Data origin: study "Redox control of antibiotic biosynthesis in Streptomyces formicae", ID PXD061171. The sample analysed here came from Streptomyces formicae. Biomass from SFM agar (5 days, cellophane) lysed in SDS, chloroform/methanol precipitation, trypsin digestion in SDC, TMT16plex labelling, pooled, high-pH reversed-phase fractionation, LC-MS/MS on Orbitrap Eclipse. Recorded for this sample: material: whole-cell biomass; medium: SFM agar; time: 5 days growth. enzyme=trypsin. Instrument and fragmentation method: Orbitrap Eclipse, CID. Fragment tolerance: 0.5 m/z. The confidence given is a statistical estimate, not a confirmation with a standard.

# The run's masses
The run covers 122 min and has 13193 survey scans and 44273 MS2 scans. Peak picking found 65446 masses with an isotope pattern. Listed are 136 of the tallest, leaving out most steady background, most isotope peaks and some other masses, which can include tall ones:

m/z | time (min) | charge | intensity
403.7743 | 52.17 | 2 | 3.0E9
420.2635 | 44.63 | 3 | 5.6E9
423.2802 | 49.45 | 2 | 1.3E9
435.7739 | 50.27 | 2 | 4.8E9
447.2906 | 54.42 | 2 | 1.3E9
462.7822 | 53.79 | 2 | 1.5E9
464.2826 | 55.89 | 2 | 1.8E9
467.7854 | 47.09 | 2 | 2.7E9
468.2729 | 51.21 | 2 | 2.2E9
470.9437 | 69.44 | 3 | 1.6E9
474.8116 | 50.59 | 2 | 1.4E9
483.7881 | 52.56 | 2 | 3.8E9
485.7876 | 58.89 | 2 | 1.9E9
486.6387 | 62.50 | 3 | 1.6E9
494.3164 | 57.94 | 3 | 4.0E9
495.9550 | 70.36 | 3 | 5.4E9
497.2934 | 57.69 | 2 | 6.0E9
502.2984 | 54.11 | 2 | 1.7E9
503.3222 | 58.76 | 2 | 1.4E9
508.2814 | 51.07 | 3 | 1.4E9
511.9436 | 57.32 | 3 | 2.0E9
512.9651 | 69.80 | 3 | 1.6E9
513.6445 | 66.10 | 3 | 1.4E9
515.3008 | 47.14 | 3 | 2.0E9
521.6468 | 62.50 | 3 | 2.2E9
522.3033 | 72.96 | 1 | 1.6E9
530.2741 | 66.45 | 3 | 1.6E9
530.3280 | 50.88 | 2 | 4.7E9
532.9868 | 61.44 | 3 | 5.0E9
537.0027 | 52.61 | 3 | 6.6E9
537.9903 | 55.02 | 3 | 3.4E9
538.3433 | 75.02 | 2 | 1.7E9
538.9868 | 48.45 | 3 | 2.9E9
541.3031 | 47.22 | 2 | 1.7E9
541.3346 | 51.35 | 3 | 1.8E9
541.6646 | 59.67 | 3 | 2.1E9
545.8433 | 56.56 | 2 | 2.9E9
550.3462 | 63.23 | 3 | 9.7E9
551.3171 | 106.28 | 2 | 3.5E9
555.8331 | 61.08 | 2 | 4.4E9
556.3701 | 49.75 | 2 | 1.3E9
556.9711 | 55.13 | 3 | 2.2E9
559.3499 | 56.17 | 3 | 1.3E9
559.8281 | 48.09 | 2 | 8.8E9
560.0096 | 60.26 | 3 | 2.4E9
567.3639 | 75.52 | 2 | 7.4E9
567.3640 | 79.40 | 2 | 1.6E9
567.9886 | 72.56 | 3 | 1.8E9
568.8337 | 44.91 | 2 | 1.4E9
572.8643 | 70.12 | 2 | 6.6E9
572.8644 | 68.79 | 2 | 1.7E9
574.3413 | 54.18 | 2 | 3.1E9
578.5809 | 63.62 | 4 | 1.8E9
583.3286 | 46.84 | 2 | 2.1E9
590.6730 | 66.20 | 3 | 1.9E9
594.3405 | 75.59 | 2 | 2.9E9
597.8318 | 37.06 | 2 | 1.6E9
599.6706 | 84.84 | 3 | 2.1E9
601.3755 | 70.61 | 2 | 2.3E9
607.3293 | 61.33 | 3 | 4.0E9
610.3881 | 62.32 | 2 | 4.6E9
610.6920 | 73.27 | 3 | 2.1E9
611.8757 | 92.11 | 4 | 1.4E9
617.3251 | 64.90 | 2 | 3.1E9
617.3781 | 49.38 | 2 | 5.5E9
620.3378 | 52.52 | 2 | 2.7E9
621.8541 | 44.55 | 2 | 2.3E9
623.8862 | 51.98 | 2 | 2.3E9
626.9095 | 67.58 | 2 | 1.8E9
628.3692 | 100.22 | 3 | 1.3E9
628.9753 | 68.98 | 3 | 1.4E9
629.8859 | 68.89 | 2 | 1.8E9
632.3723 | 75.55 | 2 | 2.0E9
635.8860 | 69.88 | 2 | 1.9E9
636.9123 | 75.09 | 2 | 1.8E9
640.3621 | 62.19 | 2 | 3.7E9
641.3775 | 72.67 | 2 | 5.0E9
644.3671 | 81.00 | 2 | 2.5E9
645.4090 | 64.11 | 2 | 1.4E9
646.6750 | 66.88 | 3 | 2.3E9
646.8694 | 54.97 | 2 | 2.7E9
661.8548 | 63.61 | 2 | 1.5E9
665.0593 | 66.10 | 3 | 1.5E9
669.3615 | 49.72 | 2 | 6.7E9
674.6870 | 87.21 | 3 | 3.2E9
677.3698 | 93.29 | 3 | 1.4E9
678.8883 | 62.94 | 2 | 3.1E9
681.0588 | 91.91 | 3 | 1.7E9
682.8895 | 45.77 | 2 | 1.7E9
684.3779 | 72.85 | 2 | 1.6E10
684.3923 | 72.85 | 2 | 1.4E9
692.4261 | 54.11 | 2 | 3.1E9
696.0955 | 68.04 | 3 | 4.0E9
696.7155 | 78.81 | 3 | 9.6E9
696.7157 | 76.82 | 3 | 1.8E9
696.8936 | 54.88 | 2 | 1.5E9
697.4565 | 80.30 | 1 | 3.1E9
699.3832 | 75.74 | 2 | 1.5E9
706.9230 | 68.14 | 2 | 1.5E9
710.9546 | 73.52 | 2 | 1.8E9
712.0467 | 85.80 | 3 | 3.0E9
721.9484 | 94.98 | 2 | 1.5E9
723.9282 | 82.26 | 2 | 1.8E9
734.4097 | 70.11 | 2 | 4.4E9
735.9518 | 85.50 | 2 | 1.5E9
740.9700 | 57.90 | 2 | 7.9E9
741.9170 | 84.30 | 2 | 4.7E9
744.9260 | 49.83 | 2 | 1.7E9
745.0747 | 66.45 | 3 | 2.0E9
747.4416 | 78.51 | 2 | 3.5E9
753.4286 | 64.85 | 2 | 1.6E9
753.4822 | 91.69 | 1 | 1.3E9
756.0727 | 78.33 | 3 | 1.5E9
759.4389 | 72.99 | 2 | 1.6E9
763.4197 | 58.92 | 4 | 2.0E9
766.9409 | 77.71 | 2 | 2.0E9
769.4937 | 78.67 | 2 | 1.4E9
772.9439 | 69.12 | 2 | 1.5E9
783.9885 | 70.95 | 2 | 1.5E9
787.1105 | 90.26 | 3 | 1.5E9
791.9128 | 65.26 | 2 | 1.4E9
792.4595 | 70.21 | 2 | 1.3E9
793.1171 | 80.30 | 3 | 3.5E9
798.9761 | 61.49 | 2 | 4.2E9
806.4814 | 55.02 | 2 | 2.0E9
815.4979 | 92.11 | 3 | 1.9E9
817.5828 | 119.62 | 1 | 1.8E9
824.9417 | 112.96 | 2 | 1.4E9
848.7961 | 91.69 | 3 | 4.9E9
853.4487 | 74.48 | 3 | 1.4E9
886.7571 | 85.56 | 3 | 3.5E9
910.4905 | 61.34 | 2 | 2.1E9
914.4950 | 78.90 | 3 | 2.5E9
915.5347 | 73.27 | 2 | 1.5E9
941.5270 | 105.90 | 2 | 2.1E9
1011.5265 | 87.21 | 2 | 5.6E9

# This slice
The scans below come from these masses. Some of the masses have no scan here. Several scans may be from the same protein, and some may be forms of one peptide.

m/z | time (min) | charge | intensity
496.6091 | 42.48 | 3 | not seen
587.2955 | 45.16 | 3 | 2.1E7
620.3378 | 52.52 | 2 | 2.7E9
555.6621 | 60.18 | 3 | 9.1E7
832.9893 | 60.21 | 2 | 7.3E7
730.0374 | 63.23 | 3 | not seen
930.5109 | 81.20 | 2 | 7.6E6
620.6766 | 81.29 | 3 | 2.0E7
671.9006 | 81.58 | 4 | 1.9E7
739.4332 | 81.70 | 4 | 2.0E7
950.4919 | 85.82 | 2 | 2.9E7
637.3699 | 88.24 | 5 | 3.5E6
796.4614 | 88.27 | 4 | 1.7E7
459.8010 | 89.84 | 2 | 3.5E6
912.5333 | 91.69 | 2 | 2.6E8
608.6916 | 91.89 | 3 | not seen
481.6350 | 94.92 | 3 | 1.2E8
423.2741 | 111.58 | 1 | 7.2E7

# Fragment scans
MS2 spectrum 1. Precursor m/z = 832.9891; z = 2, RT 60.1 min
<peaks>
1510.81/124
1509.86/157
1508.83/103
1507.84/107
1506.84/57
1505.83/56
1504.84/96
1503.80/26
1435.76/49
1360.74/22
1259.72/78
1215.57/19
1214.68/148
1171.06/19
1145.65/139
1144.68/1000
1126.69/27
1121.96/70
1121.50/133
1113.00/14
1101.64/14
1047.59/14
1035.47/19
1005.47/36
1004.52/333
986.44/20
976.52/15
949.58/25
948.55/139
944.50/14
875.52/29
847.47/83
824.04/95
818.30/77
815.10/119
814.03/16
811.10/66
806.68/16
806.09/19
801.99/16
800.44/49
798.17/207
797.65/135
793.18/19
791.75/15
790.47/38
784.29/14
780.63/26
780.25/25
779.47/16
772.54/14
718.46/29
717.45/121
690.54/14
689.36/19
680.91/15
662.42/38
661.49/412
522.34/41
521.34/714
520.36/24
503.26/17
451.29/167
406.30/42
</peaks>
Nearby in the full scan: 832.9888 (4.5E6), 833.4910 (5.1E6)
Putative IDs:
1. (+304.21)-TDPVTGEPIK(+304.21) 99%
Protein: Putative carboxypeptidase (KY5_7109, A0A291QKS6)
Fragment matches:
* 406.30 = b1
* 451.29 = y1
* 503.26 = b2-18
* 521.34 = b2
* 522.34 = b2 13C
* 661.49 = y3
* 662.42 = y3 13C
* 717.45 = b4
* 718.46 = b4 13C
* 790.47 = y4
* 800.44 = b5-18
* 824.04 = p-18^2+
* 847.47 = y5
* 875.52 = b6
* 948.55 = y6
* 949.58 = y6 13C
* 986.44 = b7-18
* 1004.52 = b7
* 1005.47 = b7 13C
* 1126.69 = y8-18
* 1144.68 = y8
* 1145.65 = y8 13C
* 1214.68 = b9
* 1215.57 = b9 13C
* 1259.72 = y9

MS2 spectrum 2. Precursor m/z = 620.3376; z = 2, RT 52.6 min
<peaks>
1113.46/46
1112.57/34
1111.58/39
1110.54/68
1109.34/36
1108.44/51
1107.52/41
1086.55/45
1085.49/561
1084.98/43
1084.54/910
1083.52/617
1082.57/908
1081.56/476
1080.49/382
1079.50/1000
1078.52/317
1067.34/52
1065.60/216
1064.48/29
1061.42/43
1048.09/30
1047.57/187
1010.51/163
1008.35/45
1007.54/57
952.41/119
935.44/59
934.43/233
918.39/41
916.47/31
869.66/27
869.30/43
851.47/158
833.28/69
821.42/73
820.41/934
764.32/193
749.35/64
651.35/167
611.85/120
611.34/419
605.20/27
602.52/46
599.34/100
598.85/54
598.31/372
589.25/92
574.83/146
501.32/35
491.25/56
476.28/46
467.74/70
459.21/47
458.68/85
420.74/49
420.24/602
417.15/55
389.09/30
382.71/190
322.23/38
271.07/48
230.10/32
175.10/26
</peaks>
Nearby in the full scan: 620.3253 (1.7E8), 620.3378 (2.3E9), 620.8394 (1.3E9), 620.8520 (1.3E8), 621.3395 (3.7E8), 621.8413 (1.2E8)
Putative IDs:
1. (+304.21)-DAC(+57.02)LSTIR 99%
Protein: Putative carboxypeptidase (KY5_7109, A0A291QKS6)
Fragment matches:
* 175.10 = y1
* 271.07 = y2-17
* 389.09 = y3
* 420.24 = b1
* 459.21 = y4-17
* 476.28 = y4
* 491.25 = b2
* 589.25 = y5
* 611.34 = p-18^2+
* 651.35 = b3
* 749.35 = y6
* 764.32 = b4
* 820.41 = y7
* 821.42 = y7 13C
* 833.28 = b5-18
* 851.47 = b5
* 934.43 = b6-18
* 935.44 = b6-18 13C
* 952.41 = b6
* 1047.57 = b7-18
* 1065.60 = b7

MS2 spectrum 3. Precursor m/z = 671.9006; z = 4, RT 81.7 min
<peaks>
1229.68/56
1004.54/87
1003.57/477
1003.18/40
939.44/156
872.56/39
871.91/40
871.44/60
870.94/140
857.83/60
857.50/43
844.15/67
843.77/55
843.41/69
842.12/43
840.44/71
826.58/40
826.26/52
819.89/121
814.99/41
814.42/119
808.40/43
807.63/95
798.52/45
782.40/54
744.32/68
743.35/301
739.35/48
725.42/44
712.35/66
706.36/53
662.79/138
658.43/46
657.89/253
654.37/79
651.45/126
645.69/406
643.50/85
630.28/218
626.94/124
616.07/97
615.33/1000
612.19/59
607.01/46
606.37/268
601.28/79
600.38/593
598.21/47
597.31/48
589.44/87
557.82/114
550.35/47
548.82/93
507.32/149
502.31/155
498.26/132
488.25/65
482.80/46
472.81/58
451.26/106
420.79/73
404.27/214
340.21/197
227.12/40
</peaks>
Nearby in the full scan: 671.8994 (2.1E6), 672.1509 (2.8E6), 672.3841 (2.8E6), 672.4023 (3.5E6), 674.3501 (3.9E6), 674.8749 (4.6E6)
Putative IDs:
1. (+304.21)-YADIK(+304.21)DELALHGVTVK(+304.21) 99%
Protein: Putative carboxypeptidase (KY5_7109, A0A291QKS6)
Fragment matches:
* 404.27 = y5^2+
* 451.26 = y1
* 472.81 = y6^2+
* 550.35 = y2
* 600.38 = b5^2+
* 626.94 = b11^3+
* 645.69 = b12^3+
* 651.45 = y3
* 654.37 = b3
* 657.89 = b6^2+
* 743.35 = y11^2+
* 807.63 = y5
* 814.42 = b9^2+
* 870.94 = b10^2+
* 939.44 = b11^2+

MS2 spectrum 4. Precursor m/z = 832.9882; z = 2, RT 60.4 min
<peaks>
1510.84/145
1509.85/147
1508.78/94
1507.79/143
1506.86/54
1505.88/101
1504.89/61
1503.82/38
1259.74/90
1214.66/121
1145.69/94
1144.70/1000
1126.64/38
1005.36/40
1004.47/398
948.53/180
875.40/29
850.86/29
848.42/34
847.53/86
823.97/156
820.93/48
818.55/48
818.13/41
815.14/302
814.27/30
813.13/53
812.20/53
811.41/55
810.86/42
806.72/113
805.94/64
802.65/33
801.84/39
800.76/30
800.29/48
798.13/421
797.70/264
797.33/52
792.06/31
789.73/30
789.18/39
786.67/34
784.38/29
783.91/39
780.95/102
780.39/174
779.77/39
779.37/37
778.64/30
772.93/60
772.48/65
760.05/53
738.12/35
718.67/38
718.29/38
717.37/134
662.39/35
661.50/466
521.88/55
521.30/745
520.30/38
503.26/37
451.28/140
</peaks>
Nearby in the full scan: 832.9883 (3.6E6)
Same precursor as scan 1 and at about the same time. Recurring here: scan 1's b7, b9, y1, y3, y5, y6, y8 and y9.
Putative IDs:
1. (+304.21)-TDPVTGEPIK(+304.21) 99%
Protein: Putative carboxypeptidase (KY5_7109, A0A291QKS6)
Fragment matches:
* 451.28 = y1
* 503.26 = b2-18
* 521.30 = b2
* 661.50 = y3
* 662.39 = y3 13C
* 717.37 = b4
* 718.29 = b4 13C
* 772.48 = y4-18
* 818.55 = b5
* 823.97 = p-18^2+
* 847.53 = y5
* 848.42 = y5 13C
* 875.40 = b6
* 948.53 = y6
* 1004.47 = b7
* 1005.36 = b7 13C
* 1126.64 = y8-18
* 1144.70 = y8
* 1145.69 = y8 13C
* 1214.66 = b9
* 1259.74 = y9

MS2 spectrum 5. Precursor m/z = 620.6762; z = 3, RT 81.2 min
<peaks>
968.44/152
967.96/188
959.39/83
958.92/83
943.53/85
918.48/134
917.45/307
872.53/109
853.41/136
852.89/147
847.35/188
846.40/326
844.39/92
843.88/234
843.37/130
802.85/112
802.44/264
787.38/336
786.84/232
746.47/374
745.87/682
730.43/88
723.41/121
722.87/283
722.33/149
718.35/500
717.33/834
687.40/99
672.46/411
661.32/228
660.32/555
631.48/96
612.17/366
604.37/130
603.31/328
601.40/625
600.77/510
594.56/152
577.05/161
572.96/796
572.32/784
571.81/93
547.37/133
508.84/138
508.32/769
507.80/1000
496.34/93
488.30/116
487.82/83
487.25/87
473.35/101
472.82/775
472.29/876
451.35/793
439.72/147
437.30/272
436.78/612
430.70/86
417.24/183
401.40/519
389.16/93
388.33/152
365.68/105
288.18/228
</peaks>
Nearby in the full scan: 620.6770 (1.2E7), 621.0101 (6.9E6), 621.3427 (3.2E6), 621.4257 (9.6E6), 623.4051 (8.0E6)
Putative IDs:
1. (+304.21)-AAALVAAAAEGGDAELR 90%
Protein: Uncharacterized protein (KY5_4916c, A0A291QEM2)
Fragment matches:
* 288.18 = y2
* 417.24 = y3
* 472.29 = b8^2+
* 488.30 = y4
* 507.80 = b9^2+
* 572.32 = b10^2+
* 600.77 = b11^2+
* 603.31 = y5
* 604.37 = y5 13C
* 631.48 = b4
* 660.32 = y6
* 661.32 = y6 13C
* 717.33 = y7
* 718.35 = y7 13C
* 722.87 = b14^2+
* 730.43 = b5
* 787.38 = b15^2+
* 843.37 = b16^2+
* 846.40 = y8
* 847.35 = y8 13C
* 872.53 = b7
* 917.45 = y9
* 918.48 = y9 13C
* 943.53 = b8

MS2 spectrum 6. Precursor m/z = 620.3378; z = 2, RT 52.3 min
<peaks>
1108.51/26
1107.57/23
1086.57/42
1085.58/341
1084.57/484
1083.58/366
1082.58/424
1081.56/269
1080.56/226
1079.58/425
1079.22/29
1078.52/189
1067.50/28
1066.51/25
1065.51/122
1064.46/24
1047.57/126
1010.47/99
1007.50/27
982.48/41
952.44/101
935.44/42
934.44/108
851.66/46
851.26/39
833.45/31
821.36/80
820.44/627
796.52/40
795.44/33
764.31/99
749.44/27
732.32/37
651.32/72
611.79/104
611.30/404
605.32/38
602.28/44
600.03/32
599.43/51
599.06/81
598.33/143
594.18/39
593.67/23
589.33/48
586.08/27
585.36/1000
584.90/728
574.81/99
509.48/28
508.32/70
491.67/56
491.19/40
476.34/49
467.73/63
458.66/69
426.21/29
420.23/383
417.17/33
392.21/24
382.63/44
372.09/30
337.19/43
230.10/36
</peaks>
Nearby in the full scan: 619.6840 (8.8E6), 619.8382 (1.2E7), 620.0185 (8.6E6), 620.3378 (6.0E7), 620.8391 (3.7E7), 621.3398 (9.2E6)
The same precursor as scan 2 and at about the same time. Shared peaks include that scan's b4, b5, b6, b7, y4, y5, y6 and y7.
Putative IDs:
1. (+304.21)-DAC(+57.02)LSTIR 99%
Protein: Putative carboxypeptidase (KY5_7109, A0A291QKS6)
Fragment matches:
* 392.21 = a1
* 420.23 = b1
* 476.34 = y4
* 491.19 = b2
* 589.33 = y5
* 611.30 = p-18^2+
* 651.32 = b3
* 732.32 = y6-17
* 749.44 = y6
* 764.31 = b4
* 820.44 = y7
* 821.36 = y7 13C
* 833.45 = b5-18
* 851.26 = b5
* 934.44 = b6-18
* 935.44 = b6-18 13C
* 952.44 = b6
* 1047.57 = b7-18
* 1065.51 = b7
* 1066.51 = b7 13C

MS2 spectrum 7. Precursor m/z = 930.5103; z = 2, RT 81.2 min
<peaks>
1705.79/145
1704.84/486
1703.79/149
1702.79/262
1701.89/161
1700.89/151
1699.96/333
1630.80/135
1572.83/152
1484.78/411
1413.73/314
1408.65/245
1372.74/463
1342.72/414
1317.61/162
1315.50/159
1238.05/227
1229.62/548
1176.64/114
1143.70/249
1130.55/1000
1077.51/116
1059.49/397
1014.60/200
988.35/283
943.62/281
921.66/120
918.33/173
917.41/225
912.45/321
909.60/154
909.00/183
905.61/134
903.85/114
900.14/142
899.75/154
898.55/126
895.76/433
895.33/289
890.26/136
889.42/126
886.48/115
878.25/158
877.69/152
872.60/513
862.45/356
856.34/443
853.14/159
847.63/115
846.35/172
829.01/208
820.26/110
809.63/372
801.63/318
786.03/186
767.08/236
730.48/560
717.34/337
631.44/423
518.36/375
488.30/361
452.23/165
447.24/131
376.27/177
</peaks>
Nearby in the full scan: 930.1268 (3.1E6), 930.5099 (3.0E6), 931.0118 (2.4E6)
Same neutral mass as scan 5, in a different charge state and at about the same time. Shared peaks include that scan's b4, b5, b7, b8, y4, y7, y8 and y9.
Putative IDs:
1. (+304.21)-AAALVAAAAEGGDAELR 99%
Protein: Uncharacterized protein (KY5_4916c, A0A291QEM2)
Fragment matches:
* 376.27 = b1
* 447.24 = b2
* 488.30 = y4
* 518.36 = b3
* 631.44 = b4
* 717.34 = y7
* 730.48 = b5
* 801.63 = b6
* 846.35 = y8
* 872.60 = b7
* 917.41 = y9
* 921.66 = p-18^2+
* 943.62 = b8
* 988.35 = y10
* 1014.60 = b9
* 1059.49 = y11
* 1130.55 = y12
* 1143.70 = b10
* 1229.62 = y13
* 1342.72 = y14
* 1372.74 = b13
* 1413.73 = y15
* 1484.78 = y16
* 1572.83 = b15

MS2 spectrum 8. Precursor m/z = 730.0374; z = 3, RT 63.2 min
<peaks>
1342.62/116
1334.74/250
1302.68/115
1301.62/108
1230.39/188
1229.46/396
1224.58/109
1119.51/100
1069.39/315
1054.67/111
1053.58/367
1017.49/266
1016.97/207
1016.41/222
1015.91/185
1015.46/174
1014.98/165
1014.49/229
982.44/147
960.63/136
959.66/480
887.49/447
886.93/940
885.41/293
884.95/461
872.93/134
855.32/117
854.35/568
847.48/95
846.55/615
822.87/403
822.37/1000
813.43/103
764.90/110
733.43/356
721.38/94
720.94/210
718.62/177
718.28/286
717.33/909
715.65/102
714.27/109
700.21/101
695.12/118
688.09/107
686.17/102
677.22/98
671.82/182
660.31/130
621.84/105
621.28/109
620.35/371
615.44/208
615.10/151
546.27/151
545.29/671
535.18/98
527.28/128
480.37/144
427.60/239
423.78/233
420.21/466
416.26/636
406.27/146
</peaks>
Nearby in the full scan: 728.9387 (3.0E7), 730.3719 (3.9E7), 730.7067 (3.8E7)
Putative IDs:
1. (+304.21)-N(+0.98)TVLLIC(+57.02)SQHGDEPSGR 98%
Protein: Putative carboxypeptidase (KY5_7109, A0A291QKS6)
Fragment matches:
* 416.26 = y4
* 420.21 = b1
* 427.60 = y8^2+
* 527.28 = y5-18
* 535.18 = y10^2+
* 545.29 = y5
* 546.27 = y5 13C
* 615.44 = y11^2+
* 620.35 = b3
* 621.28 = b3 13C
* 660.31 = y6
* 671.82 = y12^2+
* 717.33 = y7
* 718.28 = y7 13C
* 733.43 = b4
* 764.90 = b11^2+
* 813.43 = b12-18^2+
* 822.37 = b12^2+
* 846.55 = b5
* 847.48 = b5 13C
* 854.35 = y8
* 855.32 = y8 13C
* 884.95 = y16^2+
* 886.93 = b13^2+
* 959.66 = b6
* 960.63 = b6 13C
* 982.44 = y9
* 1069.39 = y10
* 1119.51 = b7
* 1229.46 = y11
* 1230.39 = y11 13C
* 1334.74 = b9
* 1342.62 = y12

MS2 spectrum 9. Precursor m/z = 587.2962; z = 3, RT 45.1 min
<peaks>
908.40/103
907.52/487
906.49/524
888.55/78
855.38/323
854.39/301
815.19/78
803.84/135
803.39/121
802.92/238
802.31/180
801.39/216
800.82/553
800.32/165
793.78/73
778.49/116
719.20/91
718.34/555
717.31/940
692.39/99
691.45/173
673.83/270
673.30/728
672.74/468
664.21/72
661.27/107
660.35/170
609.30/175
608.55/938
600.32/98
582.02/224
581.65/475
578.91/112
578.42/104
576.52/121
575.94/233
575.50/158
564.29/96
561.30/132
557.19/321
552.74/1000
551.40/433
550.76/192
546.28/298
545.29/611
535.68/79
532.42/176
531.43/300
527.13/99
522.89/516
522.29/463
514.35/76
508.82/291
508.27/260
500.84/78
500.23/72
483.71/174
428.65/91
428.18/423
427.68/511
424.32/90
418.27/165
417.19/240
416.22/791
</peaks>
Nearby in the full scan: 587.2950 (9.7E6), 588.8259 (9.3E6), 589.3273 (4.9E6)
Against scan 8, the neutral mass is about 428.22 Da lighter. Shared peaks include that scan's y4, y5, y6, y7, y8 and y8^2+. Shifted by that mass, divided by the ion's charge: that scan's b6 to 531.43 (b2 here), b7 to 691.45 (b3 here), b9 to 906.49 (b5 here), b11^2+ to 550.76 (b7^2+ here), b12^2+ to 608.55 (b8^2+ here).
Putative IDs:
1. (+304.21)-LIC(+57.02)SQHGDEPSGR 99%
Protein: Putative carboxypeptidase (KY5_7109, A0A291QKS6)
Fragment matches:
* 416.22 = y4
* 417.19 = y4 13C
* 427.68 = y8^2+
* 522.29 = b6^2+
* 531.43 = b2
* 545.29 = y5
* 546.28 = y5 13C
* 550.76 = b7^2+
* 581.65 = p-18^3+
* 608.55 = b8^2+
* 660.35 = y6
* 673.30 = b9^2+
* 691.45 = b3
* 692.39 = b3 13C
* 717.31 = y7
* 718.34 = y7 13C
* 778.49 = b4
* 854.39 = y8
* 888.55 = b5-18
* 906.49 = b5

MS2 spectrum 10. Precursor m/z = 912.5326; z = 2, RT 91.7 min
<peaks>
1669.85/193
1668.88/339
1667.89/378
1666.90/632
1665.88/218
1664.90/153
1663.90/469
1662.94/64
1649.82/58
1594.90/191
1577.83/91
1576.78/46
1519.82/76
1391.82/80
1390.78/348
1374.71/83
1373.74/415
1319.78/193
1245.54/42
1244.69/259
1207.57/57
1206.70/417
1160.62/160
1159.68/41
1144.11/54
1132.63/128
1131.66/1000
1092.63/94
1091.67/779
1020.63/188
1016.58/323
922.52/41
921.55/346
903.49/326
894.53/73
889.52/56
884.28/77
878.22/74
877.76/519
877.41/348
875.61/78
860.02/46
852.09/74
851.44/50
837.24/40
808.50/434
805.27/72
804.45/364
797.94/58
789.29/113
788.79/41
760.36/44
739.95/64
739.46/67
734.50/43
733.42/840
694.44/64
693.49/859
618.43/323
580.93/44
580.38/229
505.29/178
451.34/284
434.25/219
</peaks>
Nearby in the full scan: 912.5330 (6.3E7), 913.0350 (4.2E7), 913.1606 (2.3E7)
Putative IDs:
1. (+304.21)-EAIDAVLDLEK(+304.21) 99%
Protein: Succinate dehydrogenase flavoprotein subunit (J4032_04535, A0ABY3WM14)
Fragment matches:
* 434.25 = b1
* 451.34 = y1
* 505.29 = b2
* 580.38 = y2
* 618.43 = b3
* 693.49 = y3
* 694.44 = y3 13C
* 733.42 = b4
* 734.50 = b4 13C
* 804.45 = b5
* 805.27 = b5 13C
* 808.50 = y4
* 875.61 = a6
* 921.55 = y5
* 922.52 = y5 13C
* 1016.58 = b7
* 1020.63 = y6
* 1091.67 = y7
* 1092.63 = y7 13C
* 1131.66 = b8
* 1132.63 = b8 13C
* 1206.70 = y8
* 1207.57 = y8 13C
* 1244.69 = b9
* 1245.54 = b9 13C
* 1319.78 = y9
* 1373.74 = b10
* 1374.71 = b10 13C
* 1390.78 = y10
* 1391.82 = y10 13C

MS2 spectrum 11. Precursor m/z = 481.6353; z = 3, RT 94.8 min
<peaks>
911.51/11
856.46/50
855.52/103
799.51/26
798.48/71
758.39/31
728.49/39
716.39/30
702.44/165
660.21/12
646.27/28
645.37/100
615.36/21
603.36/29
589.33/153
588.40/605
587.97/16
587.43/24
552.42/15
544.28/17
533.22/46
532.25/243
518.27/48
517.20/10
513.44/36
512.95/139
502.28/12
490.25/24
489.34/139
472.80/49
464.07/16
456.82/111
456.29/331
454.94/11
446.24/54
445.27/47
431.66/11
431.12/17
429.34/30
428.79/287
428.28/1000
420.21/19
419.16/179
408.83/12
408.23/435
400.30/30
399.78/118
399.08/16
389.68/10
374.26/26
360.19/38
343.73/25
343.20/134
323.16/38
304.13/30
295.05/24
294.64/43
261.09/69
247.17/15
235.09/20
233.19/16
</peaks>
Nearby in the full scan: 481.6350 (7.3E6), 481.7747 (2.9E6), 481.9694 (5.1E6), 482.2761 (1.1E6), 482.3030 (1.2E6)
Putative IDs:
1. (+304.21)-ALVPLLLDER 99%
Protein: Putative carboxypeptidase (KY5_7109, A0A291QKS6)
Fragment matches:
* 304.13 = y2
* 323.16 = y5^2+
* 343.20 = b4^2+
* 399.78 = b5^2+
* 419.16 = y3
* 420.21 = y3 13C
* 428.28 = y7^2+
* 456.29 = b6^2+
* 489.34 = b2
* 490.25 = b2 13C
* 512.95 = b7^2+
* 532.25 = y4
* 533.22 = y4 13C
* 588.40 = b3
* 589.33 = b3 13C
* 645.37 = y5
* 646.27 = y5 13C
* 758.39 = y6
* 798.48 = b5
* 799.51 = b5 13C
* 855.52 = y7
* 856.46 = y7 13C

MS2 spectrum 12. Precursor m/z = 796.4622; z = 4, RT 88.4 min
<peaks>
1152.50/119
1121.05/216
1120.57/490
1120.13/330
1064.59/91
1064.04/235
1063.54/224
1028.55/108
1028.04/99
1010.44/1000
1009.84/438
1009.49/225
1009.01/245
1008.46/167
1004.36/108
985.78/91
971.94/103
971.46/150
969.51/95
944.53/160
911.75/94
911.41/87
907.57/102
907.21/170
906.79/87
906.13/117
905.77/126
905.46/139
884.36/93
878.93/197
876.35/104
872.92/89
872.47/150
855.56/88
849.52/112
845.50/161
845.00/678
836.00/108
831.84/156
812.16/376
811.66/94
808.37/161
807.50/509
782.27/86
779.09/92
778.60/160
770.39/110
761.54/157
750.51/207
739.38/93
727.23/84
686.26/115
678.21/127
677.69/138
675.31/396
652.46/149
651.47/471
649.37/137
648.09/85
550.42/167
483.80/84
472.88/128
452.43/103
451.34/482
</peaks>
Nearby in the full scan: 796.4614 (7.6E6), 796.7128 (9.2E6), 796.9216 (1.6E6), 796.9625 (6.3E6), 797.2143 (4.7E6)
Against scan 3, the neutral mass is about 498.25 Da heavier. The peaks in common include that scan's y1, y2, y3 and y5. Shifted by that mass, divided by the ion's charge: scan 3's b3 to 1152.50 (b8 here), b5^2+ to 849.52 (b10^2+ here), b6^2+ to 907.21 (b11^2+ here), b9^2+ to 1063.54 (b14^2+ here), b12^3+ to 812.16 (b17^3+ here).
Putative IDs:
1. (+304.21)-LDAAQYADIK(+304.21)DELALHGVTVK(+304.21) 99%
Protein: Putative carboxypeptidase (KY5_7109, A0A291QKS6)
Fragment matches:
* 451.34 = y1
* 452.43 = y1 13C
* 550.42 = y2
* 651.47 = y3
* 652.46 = y3 13C
* 675.31 = b4
* 750.51 = y4
* 807.50 = y5
* 808.37 = y5 13C
* 812.16 = b17^3+
* 845.00 = b18^3+
* 849.52 = b10^2+
* 907.21 = b11^2+
* 944.53 = y6
* 971.46 = b12^2+
* 1028.55 = b13^2+
* 1063.54 = b14^2+
* 1120.57 = b15^2+
* 1152.50 = b8

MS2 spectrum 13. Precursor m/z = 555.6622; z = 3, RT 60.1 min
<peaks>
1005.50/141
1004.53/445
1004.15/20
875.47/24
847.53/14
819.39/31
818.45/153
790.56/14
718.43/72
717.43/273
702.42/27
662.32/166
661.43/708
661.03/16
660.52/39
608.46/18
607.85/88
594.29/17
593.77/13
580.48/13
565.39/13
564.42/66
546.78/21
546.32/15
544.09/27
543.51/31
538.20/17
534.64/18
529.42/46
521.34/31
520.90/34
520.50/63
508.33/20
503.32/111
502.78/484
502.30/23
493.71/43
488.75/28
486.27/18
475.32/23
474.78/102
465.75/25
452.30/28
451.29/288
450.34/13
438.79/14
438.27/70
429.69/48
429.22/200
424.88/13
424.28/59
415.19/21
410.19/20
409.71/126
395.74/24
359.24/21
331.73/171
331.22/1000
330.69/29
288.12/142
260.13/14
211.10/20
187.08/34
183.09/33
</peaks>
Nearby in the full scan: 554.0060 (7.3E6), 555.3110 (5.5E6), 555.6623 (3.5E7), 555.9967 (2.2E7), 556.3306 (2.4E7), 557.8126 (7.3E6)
The same neutral mass as scan 1, at another charge and at about the same time. The peaks in common include that scan's b4, b6, b7, y1, y3 and y5.
Putative IDs:
1. (+304.21)-TDPVTGEPIK(+304.21) 99%
Protein: Putative carboxypeptidase (KY5_7109, A0A291QKS6)
Fragment matches:
* 331.22 = y3^2+
* 395.74 = y4^2+
* 409.71 = b5^2+
* 424.28 = y5^2+
* 429.22 = b6-18^2+
* 438.27 = b6^2+
* 451.29 = y1
* 452.30 = y1 13C
* 474.78 = y6^2+
* 502.78 = b7^2+
* 503.32 = b2-18
* 564.42 = y2
* 565.39 = y2 13C
* 607.85 = b9^2+
* 661.43 = y3
* 662.32 = y3 13C
* 717.43 = b4
* 718.43 = b4 13C
* 818.45 = b5
* 819.39 = b5 13C
* 847.53 = y5
* 875.47 = b6
* 1004.53 = b7
* 1005.50 = b7 13C

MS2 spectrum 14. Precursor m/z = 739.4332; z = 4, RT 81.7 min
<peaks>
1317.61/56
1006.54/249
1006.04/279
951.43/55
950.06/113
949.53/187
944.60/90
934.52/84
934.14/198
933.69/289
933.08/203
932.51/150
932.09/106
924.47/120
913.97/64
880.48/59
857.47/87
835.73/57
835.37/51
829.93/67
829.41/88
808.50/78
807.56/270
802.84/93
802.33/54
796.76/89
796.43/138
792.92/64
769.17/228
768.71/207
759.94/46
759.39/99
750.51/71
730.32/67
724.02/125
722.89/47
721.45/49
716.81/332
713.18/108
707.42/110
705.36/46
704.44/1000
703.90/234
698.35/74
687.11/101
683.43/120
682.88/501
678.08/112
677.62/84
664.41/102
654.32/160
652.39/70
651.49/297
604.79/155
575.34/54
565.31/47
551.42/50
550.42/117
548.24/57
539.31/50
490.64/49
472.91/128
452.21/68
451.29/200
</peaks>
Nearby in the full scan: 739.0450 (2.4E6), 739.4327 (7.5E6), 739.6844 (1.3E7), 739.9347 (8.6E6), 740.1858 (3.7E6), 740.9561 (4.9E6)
Against scan 12, this peptide measures about 228.12 Da lighter. Shared peaks include scan 12's y1, y2, y3, y4, y5 and y6. Moved by the same mass, divided by the ion's charge: scan 12's b8 to 924.47 (b6 here), b11^2+ to 792.92 (b9^2+ here), b12^2+ to 857.47 (b10^2+ here), b14^2+ to 949.53 (b12^2+ here), b15^2+ to 1006.04 (b13^2+ here).
Putative IDs:
1. (+304.21)-AAQYADIK(+304.21)DELALHGVTVK(+304.21) 99%
Protein: Putative carboxypeptidase (KY5_7109, A0A291QKS6)
Fragment matches:
* 451.29 = y1
* 452.21 = y1 13C
* 472.91 = y6^2+
* 550.42 = y2
* 551.42 = y2 13C
* 575.34 = b3
* 651.49 = y3
* 652.39 = y3 13C
* 721.45 = b4-17
* 750.51 = y4
* 792.92 = b9^2+
* 807.56 = y5
* 808.50 = y5 13C
* 857.47 = b10^2+
* 913.97 = b11^2+
* 924.47 = b6
* 944.60 = y6
* 949.53 = b12^2+
* 1006.04 = b13^2+

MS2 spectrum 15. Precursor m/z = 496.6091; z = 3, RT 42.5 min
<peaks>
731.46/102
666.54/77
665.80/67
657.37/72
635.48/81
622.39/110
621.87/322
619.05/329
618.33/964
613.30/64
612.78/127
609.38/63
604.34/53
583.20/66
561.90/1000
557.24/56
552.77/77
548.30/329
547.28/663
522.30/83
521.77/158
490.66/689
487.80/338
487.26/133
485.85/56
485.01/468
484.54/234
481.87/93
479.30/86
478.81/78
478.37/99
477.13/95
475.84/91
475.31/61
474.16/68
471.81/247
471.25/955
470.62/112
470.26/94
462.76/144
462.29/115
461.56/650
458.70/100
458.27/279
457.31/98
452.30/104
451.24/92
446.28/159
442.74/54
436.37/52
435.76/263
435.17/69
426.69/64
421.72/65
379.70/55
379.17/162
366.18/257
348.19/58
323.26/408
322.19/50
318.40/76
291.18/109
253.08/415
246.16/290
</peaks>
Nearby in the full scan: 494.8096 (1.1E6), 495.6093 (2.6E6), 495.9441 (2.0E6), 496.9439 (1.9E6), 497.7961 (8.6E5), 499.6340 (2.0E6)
Putative IDs:
1. (+304.21)-DHISLATAEAR 99%
Protein: Putative carboxypeptidase (KY5_7109, A0A291QKS6)
Fragment matches:
* 246.16 = y2
* 366.18 = y7^2+
* 379.17 = b4^2+
* 435.76 = b5^2+
* 446.28 = y4
* 471.25 = b6^2+
* 490.66 = p-18^3+
* 521.77 = b7^2+
* 547.28 = y5
* 618.33 = y6
* 621.87 = b9^2+
* 657.37 = b10^2+
* 731.46 = y7

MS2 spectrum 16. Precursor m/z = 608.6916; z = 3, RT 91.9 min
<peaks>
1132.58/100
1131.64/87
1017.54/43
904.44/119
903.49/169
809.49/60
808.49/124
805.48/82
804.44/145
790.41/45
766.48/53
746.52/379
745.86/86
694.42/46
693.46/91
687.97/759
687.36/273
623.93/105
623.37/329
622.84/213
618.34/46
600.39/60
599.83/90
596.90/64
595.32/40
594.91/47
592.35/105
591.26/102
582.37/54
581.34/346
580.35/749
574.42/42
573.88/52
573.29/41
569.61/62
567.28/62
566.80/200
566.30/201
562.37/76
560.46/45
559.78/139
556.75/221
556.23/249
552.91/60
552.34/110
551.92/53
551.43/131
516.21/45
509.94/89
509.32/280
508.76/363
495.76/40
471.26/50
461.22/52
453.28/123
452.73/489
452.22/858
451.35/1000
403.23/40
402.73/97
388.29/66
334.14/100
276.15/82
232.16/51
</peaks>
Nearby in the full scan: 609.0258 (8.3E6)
The same neutral mass as scan 10, at another charge and at about the same time. Shared peaks include that scan's b3, b5, b8, y1, y2, y3 and y4.
Putative IDs:
1. (+304.21)-EAIDAVLDLEK(+304.21) 99%
Protein: Succinate dehydrogenase flavoprotein subunit (J4032_04535, A0ABY3WM14)
Fragment matches:
* 402.73 = b5^2+
* 451.35 = y1
* 452.73 = b6^2+
* 461.22 = y5^2+
* 508.76 = b7^2+
* 562.37 = y2-18
* 566.30 = b8^2+
* 580.35 = y2
* 581.34 = y2 13C
* 594.91 = y8-18^2+
* 600.39 = b3-18
* 618.34 = b3
* 622.84 = b9^2+
* 693.46 = y3
* 694.42 = y3 13C
* 790.41 = y4-18
* 804.44 = b5
* 805.48 = b5 13C
* 808.49 = y4
* 809.49 = y4 13C
* 903.49 = b6
* 904.44 = b6 13C
* 1131.64 = b8

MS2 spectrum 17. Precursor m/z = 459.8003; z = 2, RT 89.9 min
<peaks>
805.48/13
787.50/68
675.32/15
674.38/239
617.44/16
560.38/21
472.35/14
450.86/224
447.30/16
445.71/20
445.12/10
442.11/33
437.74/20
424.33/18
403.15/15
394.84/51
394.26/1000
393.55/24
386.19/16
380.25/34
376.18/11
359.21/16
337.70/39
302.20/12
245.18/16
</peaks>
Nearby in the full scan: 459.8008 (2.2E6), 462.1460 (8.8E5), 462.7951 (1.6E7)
Putative IDs:
1. (+304.21)-AALGGLL 95%
Protein: Putative carboxypeptidase (KY5_7109, A0A291QKS6)
Fragment matches:
* 245.18 = y2
* 302.20 = y3
* 450.86 = p-18^2+
* 560.38 = b3
* 617.44 = b4
* 674.38 = b5
* 675.32 = b5 13C
* 787.50 = b6

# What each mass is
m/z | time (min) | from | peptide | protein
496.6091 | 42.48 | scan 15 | (+304.21)-DHISLATAEAR | Putative carboxypeptidase (A0A291QKS6)
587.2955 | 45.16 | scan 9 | (+304.21)-LIC(+57.02)SQHGDEPSGR | Putative carboxypeptidase (A0A291QKS6)
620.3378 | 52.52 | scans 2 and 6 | (+304.21)-DAC(+57.02)LSTIR | Putative carboxypeptidase (A0A291QKS6)
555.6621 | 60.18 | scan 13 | (+304.21)-TDPVTGEPIK(+304.21) | Putative carboxypeptidase (A0A291QKS6)
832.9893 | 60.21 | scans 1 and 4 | (+304.21)-TDPVTGEPIK(+304.21) | Putative carboxypeptidase (A0A291QKS6)
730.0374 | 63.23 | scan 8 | (+304.21)-N(+0.98)TVLLIC(+57.02)SQHGDEPSGR | Putative carboxypeptidase (A0A291QKS6)
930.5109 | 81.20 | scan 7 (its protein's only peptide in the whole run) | (+304.21)-AAALVAAAAEGGDAELR | Uncharacterized protein (A0A291QEM2) (rests on one peptide)
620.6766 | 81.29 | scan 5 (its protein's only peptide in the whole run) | (+304.21)-AAALVAAAAEGGDAELR | Uncharacterized protein (A0A291QEM2) (rests on one peptide)
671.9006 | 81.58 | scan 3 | (+304.21)-YADIK(+304.21)DELALHGVTVK(+304.21) | Putative carboxypeptidase (A0A291QKS6)
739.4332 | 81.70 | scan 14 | (+304.21)-AAQYADIK(+304.21)DELALHGVTVK(+304.21) | Putative carboxypeptidase (A0A291QKS6)
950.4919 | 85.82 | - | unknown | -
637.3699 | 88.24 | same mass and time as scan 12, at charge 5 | (+304.21)-LDAAQYADIK(+304.21)DELALHGVTVK(+304.21) | Putative carboxypeptidase (A0A291QKS6)
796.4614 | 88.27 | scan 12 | (+304.21)-LDAAQYADIK(+304.21)DELALHGVTVK(+304.21) | Putative carboxypeptidase (A0A291QKS6)
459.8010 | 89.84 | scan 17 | (+304.21)-AALGGLL | Putative carboxypeptidase (A0A291QKS6)
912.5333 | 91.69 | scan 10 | (+304.21)-EAIDAVLDLEK(+304.21) | Succinate dehydrogenase flavoprotein subunit (A0ABY3WM14)
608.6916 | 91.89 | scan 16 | (+304.21)-EAIDAVLDLEK(+304.21) | Succinate dehydrogenase flavoprotein subunit (A0ABY3WM14)
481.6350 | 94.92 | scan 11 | (+304.21)-ALVPLLLDER | Putative carboxypeptidase (A0A291QKS6)
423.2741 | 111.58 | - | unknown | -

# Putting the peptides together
- Scans 1, 2, 3, 4, 6, 8, 9, 11, 12, 13, 14, 15 and 17: 10 peptides of Putative carboxypeptidase (KY5_7109, A0A291QKS6). These scans cover residues 91-115, 161-171, 246-255, 308-314, 367-387 and 403-412 of its 426 residues.